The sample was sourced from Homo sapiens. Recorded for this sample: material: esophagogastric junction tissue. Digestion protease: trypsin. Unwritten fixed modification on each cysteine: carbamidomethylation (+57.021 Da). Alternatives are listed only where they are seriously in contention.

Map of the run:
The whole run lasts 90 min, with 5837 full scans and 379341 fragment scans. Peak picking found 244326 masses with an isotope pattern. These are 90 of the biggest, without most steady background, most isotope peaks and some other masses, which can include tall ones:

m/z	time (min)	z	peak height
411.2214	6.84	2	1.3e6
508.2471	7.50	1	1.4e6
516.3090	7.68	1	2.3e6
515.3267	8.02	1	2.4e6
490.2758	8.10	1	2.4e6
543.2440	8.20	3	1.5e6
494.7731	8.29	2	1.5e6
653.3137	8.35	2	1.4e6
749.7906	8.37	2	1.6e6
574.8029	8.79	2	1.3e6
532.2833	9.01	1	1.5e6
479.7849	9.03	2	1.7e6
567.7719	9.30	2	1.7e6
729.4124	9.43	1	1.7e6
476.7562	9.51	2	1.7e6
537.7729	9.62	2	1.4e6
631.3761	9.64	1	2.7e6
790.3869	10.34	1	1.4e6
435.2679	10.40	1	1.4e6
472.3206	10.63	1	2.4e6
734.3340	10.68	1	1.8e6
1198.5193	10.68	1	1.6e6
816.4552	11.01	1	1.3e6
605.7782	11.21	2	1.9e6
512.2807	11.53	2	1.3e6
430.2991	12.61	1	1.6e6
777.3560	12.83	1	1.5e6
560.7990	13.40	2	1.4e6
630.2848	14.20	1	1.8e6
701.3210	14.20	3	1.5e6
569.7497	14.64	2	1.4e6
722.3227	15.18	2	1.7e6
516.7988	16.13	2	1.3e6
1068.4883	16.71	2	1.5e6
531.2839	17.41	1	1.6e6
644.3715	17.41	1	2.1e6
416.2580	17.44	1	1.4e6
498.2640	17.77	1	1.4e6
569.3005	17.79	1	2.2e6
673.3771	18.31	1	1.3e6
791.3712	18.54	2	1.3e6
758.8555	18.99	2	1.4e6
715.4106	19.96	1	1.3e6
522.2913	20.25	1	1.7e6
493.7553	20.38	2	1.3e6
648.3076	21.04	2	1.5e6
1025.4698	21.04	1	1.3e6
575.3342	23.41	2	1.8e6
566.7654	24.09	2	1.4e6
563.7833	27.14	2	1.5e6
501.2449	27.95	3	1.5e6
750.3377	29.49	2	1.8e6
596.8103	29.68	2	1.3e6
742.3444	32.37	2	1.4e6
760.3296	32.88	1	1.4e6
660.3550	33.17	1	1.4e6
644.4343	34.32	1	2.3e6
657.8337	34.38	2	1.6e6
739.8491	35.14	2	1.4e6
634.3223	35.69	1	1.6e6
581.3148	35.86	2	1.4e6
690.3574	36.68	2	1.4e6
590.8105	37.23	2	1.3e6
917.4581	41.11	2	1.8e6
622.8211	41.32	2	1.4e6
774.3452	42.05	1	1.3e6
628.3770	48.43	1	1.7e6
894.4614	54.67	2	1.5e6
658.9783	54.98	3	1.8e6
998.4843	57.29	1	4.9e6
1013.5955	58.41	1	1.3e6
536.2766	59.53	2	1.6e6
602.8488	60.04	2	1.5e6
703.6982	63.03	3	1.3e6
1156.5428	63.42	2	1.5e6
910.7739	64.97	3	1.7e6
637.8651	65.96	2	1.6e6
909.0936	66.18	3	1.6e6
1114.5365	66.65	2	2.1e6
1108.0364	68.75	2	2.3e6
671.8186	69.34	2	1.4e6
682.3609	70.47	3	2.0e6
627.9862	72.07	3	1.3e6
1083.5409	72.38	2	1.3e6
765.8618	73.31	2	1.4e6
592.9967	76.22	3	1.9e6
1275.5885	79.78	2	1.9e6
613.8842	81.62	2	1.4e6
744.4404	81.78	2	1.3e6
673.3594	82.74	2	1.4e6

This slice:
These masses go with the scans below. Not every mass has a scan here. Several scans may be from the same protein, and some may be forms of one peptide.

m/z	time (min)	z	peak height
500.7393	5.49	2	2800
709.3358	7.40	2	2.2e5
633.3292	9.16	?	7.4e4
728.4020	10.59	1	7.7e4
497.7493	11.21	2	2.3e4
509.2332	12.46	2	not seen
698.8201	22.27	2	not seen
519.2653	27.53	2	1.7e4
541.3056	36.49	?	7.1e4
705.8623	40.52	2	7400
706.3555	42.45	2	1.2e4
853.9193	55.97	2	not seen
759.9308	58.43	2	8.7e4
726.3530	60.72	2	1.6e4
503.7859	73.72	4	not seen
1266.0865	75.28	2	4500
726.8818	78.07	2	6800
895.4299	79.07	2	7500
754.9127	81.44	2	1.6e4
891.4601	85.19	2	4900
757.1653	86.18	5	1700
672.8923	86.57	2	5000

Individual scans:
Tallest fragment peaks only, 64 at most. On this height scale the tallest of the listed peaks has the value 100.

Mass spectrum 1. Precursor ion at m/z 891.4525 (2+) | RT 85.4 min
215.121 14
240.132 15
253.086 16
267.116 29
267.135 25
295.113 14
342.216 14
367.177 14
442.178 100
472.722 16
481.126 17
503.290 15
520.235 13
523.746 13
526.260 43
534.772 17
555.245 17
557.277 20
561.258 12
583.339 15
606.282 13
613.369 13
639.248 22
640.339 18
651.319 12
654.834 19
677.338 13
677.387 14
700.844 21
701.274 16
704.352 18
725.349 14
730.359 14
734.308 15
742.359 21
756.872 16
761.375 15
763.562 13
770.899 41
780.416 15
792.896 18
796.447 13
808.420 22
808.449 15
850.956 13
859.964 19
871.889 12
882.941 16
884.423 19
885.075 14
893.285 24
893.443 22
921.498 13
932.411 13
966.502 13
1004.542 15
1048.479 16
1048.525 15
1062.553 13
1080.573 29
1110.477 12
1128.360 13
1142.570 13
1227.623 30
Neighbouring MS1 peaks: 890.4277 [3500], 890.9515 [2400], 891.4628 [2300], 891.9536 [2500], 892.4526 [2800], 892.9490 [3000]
Suggested sequence: M(+15.99)FFLFNDVLLYTSR
Estimated confidence: probable, 90%
Protein: FERM, ARHGEF and pleckstrin domain-containing protein 1 (FARP1, Q9Y4F1)
Peak labels:
y4+: 526.26
y9+: 1080.57
y10+: 1227.62
b2+: 295.11
b3+: 442.18
y9-H2O+: 1062.55
a2+: 267.12
parent-NH3++: 882.94

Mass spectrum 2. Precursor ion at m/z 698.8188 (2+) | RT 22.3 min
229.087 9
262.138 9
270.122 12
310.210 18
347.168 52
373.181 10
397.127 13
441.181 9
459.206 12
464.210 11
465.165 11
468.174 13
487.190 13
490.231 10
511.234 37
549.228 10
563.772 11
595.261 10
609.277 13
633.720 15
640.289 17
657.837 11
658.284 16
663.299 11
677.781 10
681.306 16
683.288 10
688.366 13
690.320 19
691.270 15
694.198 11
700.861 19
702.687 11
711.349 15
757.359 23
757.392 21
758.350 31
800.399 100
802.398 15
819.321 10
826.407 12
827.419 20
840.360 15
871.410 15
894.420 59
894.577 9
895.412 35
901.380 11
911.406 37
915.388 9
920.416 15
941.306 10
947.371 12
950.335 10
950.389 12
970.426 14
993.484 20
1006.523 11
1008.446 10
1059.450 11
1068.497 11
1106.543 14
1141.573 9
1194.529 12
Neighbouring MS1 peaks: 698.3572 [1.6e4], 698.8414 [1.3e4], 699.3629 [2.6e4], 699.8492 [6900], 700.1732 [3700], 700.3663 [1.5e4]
Suggested sequence: GNTMVHVCWHR
Estimated confidence: probable, 90%
Protein: FERM, ARHGEF and pleckstrin domain-containing protein 1 (FARP1, Q9Y4F1)
Peak labels:
y4+: 658.28
y5+: 757.36
y6+: 894.42
y7+: 993.48
b6+: 640.29
parent-NH3++: 690.32

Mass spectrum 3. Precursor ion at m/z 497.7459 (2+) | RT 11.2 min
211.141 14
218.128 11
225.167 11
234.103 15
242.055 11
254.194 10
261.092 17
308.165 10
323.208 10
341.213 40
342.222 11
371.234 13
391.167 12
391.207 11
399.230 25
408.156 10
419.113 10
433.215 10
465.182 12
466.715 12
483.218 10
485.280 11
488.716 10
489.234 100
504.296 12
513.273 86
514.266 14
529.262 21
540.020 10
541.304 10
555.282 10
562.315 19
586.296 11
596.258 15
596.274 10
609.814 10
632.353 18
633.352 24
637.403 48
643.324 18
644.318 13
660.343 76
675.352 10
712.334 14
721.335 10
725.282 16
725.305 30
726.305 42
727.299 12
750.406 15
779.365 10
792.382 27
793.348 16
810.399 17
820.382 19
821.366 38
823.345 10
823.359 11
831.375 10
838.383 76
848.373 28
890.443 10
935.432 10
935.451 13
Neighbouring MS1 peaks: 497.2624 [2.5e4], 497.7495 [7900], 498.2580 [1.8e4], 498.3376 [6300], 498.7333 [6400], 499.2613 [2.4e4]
Suggested sequence: RLENFCR
Estimated confidence: secure, 99%
Protein: FERM, ARHGEF and pleckstrin domain-containing protein 1 (FARP1, Q9Y4F1)
Peak labels:
y4+: 596.26
y5+: 725.31
y6+: 838.38
b3+: 399.23
b4+: 513.27
b5+: 660.34
b6+: 820.38
y6-NH3+: 821.37
b5-NH3+: 643.32
a3+: 371.23
a4+: 485.28
a5+: 632.35
a6+: 792.38
parent-NH3++: 489.23

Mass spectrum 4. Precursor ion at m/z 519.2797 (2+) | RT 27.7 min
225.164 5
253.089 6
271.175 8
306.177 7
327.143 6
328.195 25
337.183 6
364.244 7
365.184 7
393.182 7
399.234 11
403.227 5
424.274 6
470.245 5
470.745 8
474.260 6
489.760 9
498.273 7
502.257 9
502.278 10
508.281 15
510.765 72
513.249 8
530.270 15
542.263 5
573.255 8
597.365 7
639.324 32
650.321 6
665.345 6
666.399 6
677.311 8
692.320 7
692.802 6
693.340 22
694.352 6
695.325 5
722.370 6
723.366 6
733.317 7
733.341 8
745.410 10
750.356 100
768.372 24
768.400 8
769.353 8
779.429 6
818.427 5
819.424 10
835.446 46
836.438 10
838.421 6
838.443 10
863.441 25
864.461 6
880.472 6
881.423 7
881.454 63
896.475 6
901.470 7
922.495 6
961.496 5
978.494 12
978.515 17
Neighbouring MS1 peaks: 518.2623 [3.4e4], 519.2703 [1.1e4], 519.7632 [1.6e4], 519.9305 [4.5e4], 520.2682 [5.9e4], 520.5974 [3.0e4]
Suggested sequence: RLEMYGIR
Estimated confidence: secure, 99%
Protein: FERM, ARHGEF and pleckstrin domain-containing protein 1 (FARP1, Q9Y4F1)
Peak labels:
y4+: 508.28
y5+: 639.32
y6+: 768.37
y7+: 881.45
b3+: 399.23
b4+: 530.27
b5+: 693.34
b6+: 750.36
b7+: 863.44
y2-NH3+: 271.18
y3-NH3+: 328.20
b4-NH3+: 513.25
b6-NH3+: 733.34
a4+: 502.28
a5+: 665.35
a7+: 835.45
parent-NH3++: 510.77

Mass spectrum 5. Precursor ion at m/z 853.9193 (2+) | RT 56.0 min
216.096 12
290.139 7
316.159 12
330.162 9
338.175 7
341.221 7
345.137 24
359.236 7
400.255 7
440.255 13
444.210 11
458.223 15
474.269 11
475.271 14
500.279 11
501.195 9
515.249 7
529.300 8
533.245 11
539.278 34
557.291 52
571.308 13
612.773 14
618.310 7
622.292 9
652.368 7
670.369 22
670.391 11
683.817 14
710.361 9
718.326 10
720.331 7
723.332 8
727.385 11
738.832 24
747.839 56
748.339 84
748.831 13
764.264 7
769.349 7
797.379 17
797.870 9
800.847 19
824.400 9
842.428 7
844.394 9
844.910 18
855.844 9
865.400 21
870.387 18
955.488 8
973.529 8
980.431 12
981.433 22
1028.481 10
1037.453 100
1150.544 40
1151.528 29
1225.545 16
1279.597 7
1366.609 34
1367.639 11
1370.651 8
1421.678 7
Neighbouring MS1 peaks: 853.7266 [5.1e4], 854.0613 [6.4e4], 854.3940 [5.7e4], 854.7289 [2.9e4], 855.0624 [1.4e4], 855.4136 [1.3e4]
Suggested sequence: IVQSEIGDFDEALDR
Estimated confidence: secure, 99%
Protein: FERM, ARHGEF and pleckstrin domain-containing protein 1 (FARP1, Q9Y4F1)
Peak labels:
y4+: 474.27
y6+: 718.33
y7+: 865.40
y8+: 980.43
y9+: 1037.45
y10+: 1150.54
y11+: 1279.60
y12+: 1366.61
y12++: 683.82
y13++: 747.84
y14++: 797.38
b3+: 341.22
b5+: 557.29
b6+: 670.37
b7+: 727.39
b8+: 842.43
y13-H2O++: 738.83
b5-H2O+: 539.28
b6-H2O+: 652.37
b7-NH3+: 710.36
b8-H2O+: 824.40
a5+: 529.30
parent-H2O++: 844.91
QS internal: 216.10
VQSE internal: 444.21
QSEI internal: 458.22
y13++ isotope: 748.34

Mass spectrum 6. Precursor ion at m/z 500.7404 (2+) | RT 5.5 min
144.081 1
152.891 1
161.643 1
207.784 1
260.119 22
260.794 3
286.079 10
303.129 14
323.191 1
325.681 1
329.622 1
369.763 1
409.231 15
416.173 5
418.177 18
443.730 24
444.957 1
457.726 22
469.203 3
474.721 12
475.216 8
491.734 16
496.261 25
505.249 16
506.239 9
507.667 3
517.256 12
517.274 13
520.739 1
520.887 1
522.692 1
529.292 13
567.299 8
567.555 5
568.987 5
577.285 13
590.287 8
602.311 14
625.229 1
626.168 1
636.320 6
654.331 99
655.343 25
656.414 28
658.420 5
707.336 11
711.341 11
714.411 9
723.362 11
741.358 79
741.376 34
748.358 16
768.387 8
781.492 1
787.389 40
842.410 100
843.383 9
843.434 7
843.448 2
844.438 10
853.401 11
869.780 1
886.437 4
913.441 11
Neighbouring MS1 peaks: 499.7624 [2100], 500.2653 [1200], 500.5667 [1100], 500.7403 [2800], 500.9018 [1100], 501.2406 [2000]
Suggested sequence: SATSSASRPH
Estimated confidence: secure, 99%
Protein: FERM, ARHGEF and pleckstrin domain-containing protein 1 (FARP1, Q9Y4F1)
Peak labels:
y3+: 409.23
y4+: 496.26
y5+: 567.30
y6+: 654.33
y7+: 741.36
y8+: 842.41
y9+: 913.44
b3+: 260.12
b8+: 748.36
y6-H2O+: 636.32
y7-H2O+: 723.36
b5-H2O+: 416.17
parent-H2O++: 491.73

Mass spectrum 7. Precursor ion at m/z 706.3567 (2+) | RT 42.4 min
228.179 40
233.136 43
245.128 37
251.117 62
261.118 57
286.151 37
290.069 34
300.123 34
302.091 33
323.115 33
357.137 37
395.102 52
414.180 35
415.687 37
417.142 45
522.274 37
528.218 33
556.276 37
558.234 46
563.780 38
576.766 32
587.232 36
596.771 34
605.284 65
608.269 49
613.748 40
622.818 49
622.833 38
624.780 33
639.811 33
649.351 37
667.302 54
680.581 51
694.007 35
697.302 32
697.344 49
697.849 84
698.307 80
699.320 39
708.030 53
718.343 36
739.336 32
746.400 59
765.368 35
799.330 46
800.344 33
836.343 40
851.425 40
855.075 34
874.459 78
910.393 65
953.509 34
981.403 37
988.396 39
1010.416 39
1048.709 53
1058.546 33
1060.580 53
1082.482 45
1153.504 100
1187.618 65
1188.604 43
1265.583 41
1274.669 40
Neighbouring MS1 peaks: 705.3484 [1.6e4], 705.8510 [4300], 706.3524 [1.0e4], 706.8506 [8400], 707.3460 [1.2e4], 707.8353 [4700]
Suggested sequence: HSEALEALEN(+0.98)GIK
Estimated confidence: uncertain, 50%
Protein: FERM, ARHGEF and pleckstrin domain-containing protein 1 (FARP1, Q9Y4F1), if the peptide is right
Peak labels:
y8+: 874.46
y11+: 1187.62
y12+: 1274.67
b6+: 667.30
b8+: 851.43
b11++: 576.77
b12+: 1265.58
b12-NH3++: 624.78
parent-H2O++: 697.34
parent-NH3++: 697.85

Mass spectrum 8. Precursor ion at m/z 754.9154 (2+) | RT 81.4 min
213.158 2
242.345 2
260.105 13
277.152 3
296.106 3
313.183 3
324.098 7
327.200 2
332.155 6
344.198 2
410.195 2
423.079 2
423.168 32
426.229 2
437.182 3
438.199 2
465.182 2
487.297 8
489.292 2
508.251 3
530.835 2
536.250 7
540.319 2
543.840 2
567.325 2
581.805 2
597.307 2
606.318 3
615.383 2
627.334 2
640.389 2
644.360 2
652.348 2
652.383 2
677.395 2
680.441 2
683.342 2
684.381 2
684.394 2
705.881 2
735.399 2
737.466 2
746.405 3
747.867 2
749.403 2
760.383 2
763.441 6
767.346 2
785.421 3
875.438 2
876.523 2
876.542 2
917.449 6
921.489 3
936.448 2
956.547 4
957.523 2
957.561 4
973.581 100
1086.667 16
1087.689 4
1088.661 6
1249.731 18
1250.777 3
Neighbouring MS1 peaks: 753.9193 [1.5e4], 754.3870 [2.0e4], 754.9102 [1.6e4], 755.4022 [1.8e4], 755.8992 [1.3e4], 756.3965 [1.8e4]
Suggested sequence: VCYLPLNTFLLR
Estimated confidence: probable, 90%
Protein: FERM, ARHGEF and pleckstrin domain-containing protein 1 (FARP1, Q9Y4F1)
Peak labels:
y6+: 763.44
y7+: 876.52
y8+: 973.58
y8++: 487.30
y9+: 1086.67
y9++: 543.84
y10+: 1249.73
b2+: 260.11
b3+: 423.17
b4+: 536.25
b6+: 746.41
y8-NH3+: 956.55
YL internal: 277.15
CY-CO internal: 296.11
CY internal: 324.10
CYL internal: 437.18

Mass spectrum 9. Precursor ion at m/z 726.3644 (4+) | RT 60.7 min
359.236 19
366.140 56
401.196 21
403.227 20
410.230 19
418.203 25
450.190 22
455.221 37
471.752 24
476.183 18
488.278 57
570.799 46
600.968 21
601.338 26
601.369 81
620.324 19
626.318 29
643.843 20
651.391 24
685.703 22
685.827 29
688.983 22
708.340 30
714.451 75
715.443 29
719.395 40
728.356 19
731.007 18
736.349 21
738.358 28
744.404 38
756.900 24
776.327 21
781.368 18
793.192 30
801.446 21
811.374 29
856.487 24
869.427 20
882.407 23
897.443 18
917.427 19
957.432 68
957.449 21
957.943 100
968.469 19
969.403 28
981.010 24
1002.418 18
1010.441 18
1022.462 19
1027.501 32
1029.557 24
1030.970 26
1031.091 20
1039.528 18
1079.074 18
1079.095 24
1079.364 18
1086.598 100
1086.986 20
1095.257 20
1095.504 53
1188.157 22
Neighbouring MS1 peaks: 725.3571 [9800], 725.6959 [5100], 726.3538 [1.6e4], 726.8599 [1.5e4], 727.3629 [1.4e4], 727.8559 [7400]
Suggested sequence: IVEFHHN(+0.98)HIGQTPAESDFQLLEIAR
Estimated confidence: uncertain, 60%
Runners-up: IVEFHHNHIGQ(+0.98)TPAESDFQLLEIAR, outside chance, 20%
Protein: FERM, ARHGEF and pleckstrin domain-containing protein 1 (FARP1, Q9Y4F1), if the peptide is right
Peak labels (best match):
y3+: 359.24
y4+: 488.28
y5+: 601.37
y6+: 714.45
y23+++: 897.44
b5+: 626.32
b17++: 957.45
b18++: 1030.97
y9-H2O+: 1086.60
b18-NH3++: 1022.46

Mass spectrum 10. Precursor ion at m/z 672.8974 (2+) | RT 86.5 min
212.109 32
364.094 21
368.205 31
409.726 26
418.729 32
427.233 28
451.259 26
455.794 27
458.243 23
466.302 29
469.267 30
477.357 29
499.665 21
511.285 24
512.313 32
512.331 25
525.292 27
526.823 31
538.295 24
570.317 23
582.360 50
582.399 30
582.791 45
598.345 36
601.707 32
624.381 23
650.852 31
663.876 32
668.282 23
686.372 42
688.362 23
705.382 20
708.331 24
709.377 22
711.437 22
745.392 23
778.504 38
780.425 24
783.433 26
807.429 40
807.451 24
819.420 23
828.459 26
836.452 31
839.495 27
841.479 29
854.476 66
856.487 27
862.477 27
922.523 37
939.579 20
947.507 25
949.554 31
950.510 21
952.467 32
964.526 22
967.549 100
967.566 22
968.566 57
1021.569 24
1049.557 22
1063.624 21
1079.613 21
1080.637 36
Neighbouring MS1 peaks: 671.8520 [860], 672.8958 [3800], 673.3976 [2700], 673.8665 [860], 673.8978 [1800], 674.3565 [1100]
Suggested sequence: INLAVANTGILVF
Estimated confidence: uncertain, 60%
Protein: FERM, ARHGEF and pleckstrin domain-containing protein 1 (FARP1, Q9Y4F1), if the peptide is right
Peak labels:
b6+: 582.36
b9+: 854.48
b10+: 967.55
b11+: 1080.64
b8-NH3+: 780.43
b9-H2O+: 836.45
b10-H2O+: 949.55
b11-NH3+: 1063.62

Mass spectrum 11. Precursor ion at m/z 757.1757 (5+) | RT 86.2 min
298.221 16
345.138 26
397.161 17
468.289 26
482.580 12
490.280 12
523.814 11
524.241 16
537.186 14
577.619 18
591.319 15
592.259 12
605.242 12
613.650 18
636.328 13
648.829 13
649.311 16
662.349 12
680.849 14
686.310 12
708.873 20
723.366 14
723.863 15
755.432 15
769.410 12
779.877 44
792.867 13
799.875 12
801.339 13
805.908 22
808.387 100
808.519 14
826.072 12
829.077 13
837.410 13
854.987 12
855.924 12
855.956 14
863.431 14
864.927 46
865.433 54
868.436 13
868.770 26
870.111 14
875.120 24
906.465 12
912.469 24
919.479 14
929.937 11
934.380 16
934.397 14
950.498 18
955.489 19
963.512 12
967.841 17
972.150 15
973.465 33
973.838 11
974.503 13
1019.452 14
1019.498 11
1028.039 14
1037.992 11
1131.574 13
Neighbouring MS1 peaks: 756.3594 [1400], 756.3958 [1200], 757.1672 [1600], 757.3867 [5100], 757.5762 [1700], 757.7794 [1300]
Suggested sequence: LTCNDTSAALLISHIVQSEIGDFDEALDREHLAK
Estimated confidence: probable, 90%
Protein: FERM, ARHGEF and pleckstrin domain-containing protein 1 (FARP1, Q9Y4F1)
Peak labels:
y4+: 468.29
y10++: 591.32
y11++: 648.83
y13++: 779.88
y14++: 808.39
y15++: 864.93
y24+++: 912.47
y26+++: 973.84
b9+: 934.40
b15++: 805.91
b17++: 919.48
y14-NH3++: 799.88
y15-H2O++: 855.92
QSE internal: 345.14
y15++ isotope: 865.43

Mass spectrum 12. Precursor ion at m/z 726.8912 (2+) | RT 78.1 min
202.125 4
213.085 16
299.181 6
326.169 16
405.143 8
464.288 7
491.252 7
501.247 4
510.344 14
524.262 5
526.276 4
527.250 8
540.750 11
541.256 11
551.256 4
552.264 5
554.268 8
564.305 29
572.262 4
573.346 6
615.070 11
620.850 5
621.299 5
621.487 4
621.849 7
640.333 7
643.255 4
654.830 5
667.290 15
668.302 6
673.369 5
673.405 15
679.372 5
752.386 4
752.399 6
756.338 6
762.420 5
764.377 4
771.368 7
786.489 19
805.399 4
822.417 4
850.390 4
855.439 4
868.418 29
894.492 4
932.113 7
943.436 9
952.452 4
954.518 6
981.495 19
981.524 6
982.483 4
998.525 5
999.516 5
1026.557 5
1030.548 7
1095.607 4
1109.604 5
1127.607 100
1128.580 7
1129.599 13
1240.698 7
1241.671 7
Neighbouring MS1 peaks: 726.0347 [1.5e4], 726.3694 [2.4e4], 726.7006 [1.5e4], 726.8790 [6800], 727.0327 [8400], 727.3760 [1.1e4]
Suggested sequence: PDLPEDLYHLIK
Estimated confidence: secure, 99%
Protein: Small ribosomal subunit protein uS15 (RPS13, P62277)
Peak labels:
y4+: 510.34
y5+: 673.41
y6+: 786.49
y8+: 1030.55
y9+: 1127.61
y9++: 564.31
y10+: 1240.70
y10++: 620.85
b2+: 213.09
b3+: 326.17
b5+: 552.26
b6+: 667.29
b8+: 943.44
b9++: 540.75
y9-H2O+: 1109.60
b9++ isotope: 541.26

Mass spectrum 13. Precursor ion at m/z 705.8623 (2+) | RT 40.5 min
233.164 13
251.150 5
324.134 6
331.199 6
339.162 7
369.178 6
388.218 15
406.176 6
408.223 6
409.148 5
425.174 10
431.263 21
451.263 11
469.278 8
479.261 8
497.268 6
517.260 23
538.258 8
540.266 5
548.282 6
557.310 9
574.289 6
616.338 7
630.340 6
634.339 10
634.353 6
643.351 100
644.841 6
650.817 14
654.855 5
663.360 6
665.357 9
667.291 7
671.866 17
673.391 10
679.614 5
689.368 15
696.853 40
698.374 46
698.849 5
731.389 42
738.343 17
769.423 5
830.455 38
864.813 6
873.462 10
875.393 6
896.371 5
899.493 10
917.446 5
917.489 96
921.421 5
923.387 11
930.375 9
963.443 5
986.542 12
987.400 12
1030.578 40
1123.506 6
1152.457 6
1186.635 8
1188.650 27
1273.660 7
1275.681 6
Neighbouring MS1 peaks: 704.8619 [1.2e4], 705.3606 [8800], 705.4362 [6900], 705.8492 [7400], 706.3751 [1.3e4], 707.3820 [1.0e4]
Suggested sequence: HSEALEALENGIK
Estimated confidence: secure, 99%
Protein: FERM, ARHGEF and pleckstrin domain-containing protein 1 (FARP1, Q9Y4F1)
Peak labels:
y4+: 431.26
y6+: 673.39
y8+: 873.46
y9+: 986.54
y11+: 1186.64
y12+: 1273.66
b4+: 425.17
b5+: 538.26
b7+: 738.34
parent-H2O++: 696.85

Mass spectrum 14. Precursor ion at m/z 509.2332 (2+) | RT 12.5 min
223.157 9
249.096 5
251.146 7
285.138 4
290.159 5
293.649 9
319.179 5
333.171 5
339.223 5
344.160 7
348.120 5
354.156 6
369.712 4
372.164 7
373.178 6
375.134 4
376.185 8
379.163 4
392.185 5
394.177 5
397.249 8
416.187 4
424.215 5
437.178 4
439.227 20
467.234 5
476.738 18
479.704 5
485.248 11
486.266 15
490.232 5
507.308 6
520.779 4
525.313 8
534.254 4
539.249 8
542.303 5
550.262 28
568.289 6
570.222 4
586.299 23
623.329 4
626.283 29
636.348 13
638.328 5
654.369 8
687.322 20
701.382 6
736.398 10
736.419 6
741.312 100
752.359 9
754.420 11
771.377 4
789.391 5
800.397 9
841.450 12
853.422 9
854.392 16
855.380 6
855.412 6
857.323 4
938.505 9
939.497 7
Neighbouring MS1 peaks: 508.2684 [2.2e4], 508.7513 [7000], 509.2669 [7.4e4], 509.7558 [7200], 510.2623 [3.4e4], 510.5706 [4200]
Suggested sequence: YIDSYNSR
Estimated confidence: secure, 99%
Protein: NADH dehydrogenase [ubiquinone] 1 alpha subcomplex assembly factor 3 (NDUFAF3, Q9BU61)
Peak labels:
y3+: 376.19
y4+: 539.25
y5+: 626.28
y6+: 741.31
y7+: 854.39
b3+: 392.19
Probably co-isolated: FSHITPSTQQHLK, charge 3, m/z 508.60; its peaks: b3+ 372.16, y3+ 397.25, b4+ 485.25, y4+ 525.31, y7+ 841.45

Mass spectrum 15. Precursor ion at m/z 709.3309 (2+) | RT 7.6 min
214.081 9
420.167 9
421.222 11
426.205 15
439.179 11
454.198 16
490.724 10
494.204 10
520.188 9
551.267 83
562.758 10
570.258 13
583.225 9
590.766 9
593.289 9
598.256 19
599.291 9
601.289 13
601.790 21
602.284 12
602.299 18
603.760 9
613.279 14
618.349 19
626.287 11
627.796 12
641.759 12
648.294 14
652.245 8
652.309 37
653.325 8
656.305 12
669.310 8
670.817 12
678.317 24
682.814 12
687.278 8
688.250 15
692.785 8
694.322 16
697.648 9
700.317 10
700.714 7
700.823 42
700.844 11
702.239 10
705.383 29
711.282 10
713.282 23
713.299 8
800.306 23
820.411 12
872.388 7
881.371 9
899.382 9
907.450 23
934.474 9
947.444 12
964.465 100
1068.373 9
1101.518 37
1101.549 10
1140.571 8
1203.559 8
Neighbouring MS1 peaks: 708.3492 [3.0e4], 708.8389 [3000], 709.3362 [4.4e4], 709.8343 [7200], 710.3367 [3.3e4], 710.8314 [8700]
Suggested sequence: NTTHGSDSVVSASR
Estimated confidence: secure, 99%
Protein: Nucleoside diphosphate kinase 6 (NME6, O75414)
Peak labels:
y6+: 618.35
y7+: 705.38
y8+: 820.41
y9+: 907.45
y10+: 964.47
y11+: 1101.52
y11++: 551.27
y12++: 601.79
y13++: 652.31
b4+: 454.20
b6+: 598.26
b7+: 713.28
b8+: 800.31
b9+: 899.38
y10-NH3+: 947.44
b5-NH3+: 494.20
b9-H2O+: 881.37
b10-H2O++: 490.72
b12-NH3++: 570.26
b13-H2O++: 613.28
a4+: 426.21
parent-H2O++: 700.32
parent-NH3++: 700.82

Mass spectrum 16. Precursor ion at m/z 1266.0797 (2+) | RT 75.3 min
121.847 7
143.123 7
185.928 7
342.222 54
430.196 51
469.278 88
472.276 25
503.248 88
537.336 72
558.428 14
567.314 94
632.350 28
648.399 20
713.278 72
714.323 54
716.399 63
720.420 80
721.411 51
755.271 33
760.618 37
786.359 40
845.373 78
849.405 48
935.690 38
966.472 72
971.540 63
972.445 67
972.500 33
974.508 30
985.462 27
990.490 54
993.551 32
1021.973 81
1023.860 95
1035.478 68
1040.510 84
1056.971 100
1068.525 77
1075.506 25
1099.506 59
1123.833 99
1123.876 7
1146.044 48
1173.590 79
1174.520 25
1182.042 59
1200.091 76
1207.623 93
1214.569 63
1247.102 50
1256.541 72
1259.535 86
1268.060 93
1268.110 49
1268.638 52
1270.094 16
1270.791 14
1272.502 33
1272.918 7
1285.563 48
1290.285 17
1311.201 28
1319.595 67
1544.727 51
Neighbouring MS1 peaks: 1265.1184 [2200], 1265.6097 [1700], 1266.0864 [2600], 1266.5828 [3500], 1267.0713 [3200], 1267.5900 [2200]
Suggested sequence: unknown

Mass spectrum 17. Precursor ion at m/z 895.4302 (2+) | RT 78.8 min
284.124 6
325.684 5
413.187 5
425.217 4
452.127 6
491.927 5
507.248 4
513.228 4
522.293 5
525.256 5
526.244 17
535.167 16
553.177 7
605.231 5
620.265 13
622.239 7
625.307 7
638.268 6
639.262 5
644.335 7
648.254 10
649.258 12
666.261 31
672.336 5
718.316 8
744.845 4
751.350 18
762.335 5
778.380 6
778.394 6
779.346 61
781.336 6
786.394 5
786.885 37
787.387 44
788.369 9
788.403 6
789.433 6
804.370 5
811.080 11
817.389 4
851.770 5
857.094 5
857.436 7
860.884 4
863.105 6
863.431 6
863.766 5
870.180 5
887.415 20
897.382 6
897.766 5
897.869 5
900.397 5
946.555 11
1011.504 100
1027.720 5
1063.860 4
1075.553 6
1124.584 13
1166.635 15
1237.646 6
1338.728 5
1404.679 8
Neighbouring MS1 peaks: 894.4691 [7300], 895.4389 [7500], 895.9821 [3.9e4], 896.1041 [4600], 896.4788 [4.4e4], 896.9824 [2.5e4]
Suggested sequence: no reliable match

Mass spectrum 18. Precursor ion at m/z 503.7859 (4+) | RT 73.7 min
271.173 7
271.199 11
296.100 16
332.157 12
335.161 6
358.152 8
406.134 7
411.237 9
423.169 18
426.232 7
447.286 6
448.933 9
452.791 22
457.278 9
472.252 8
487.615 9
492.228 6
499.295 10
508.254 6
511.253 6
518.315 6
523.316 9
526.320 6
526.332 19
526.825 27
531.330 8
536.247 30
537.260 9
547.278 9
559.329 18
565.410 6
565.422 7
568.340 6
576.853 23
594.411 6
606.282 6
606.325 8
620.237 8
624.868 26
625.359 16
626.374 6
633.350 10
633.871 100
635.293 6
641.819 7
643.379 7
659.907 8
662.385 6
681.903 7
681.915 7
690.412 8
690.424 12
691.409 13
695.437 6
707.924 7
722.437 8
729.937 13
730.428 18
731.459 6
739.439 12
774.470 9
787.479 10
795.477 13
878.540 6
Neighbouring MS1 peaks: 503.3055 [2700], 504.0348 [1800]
Compared with scan 8, this peptide measures about 503.30 Da heavier. Recurring here: that scan's b3+ and b4+. Shifted by that mass, divided by the ion's charge: scan 8's y9++ to 795.48 (y13++ here).
Suggested sequence: VCYLPLNTFLLRPLHR
Estimated confidence: probable, 90%
Protein: FERM, ARHGEF and pleckstrin domain-containing protein 1 (FARP1, Q9Y4F1)
Peak labels:
y7++: 452.79
y8++: 526.33
y9++: 576.85
y10++: 633.87
y11++: 690.41
y13++: 795.48
b3+: 423.17
b4+: 536.25
y6-NH3+: 774.47
y9-NH3++: 568.34
y10-H2O++: 624.87
y10-NH3++: 625.36
y11-NH3++: 681.90
y12-H2O++: 729.94
y12-NH3++: 730.43
a4+: 508.25
PLNT internal: 426.23

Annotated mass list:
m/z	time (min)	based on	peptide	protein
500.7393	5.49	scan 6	SATSSASRPH	FARP1
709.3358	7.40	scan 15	NTTHGSDSVVSASR	NME6
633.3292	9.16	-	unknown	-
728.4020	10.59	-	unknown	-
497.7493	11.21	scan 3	RLENFCR	FARP1
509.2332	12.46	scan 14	YIDSYNSR	NDUFAF3
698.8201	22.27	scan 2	GNTMVHVCWHR	FARP1
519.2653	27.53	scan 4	RLEMYGIR	FARP1
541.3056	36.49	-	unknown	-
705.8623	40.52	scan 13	HSEALEALENGIK	FARP1
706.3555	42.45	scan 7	HSEALEALEN(+0.98)GIK (uncertain)	FARP1, if the peptide is right
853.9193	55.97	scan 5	IVQSEIGDFDEALDR	FARP1
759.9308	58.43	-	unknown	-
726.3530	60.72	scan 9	IVEFHHN(+0.98)HIGQTPAESDFQLLEIAR (uncertain)	FARP1, if the peptide is right
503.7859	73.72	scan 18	VCYLPLNTFLLRPLHR	FARP1
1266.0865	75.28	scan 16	unknown	-
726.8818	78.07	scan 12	PDLPEDLYHLIK	RPS13
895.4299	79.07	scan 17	unknown	-
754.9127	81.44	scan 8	VCYLPLNTFLLR	FARP1
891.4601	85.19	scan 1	M(+15.99)FFLFNDVLLYTSR	FARP1
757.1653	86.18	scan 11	LTCNDTSAALLISHIVQSEIGDFDEALDREHLAK	FARP1
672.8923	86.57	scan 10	INLAVANTGILVF (uncertain)	FARP1, if the peptide is right

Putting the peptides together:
- Scans 1, 2, 3, 4, 5, 6, 8, 11, 13 and 18: 10 peptides of FERM, ARHGEF and pleckstrin domain-containing protein 1 (FARP1, Q9Y4F1). These scans cover residues 149-182, 221-228, 644-656, 660-666, 673-688, 778-791, 908-918 and 1026-1035 of its 1045 residues. Scans 7, 9 and 10 may belong here too.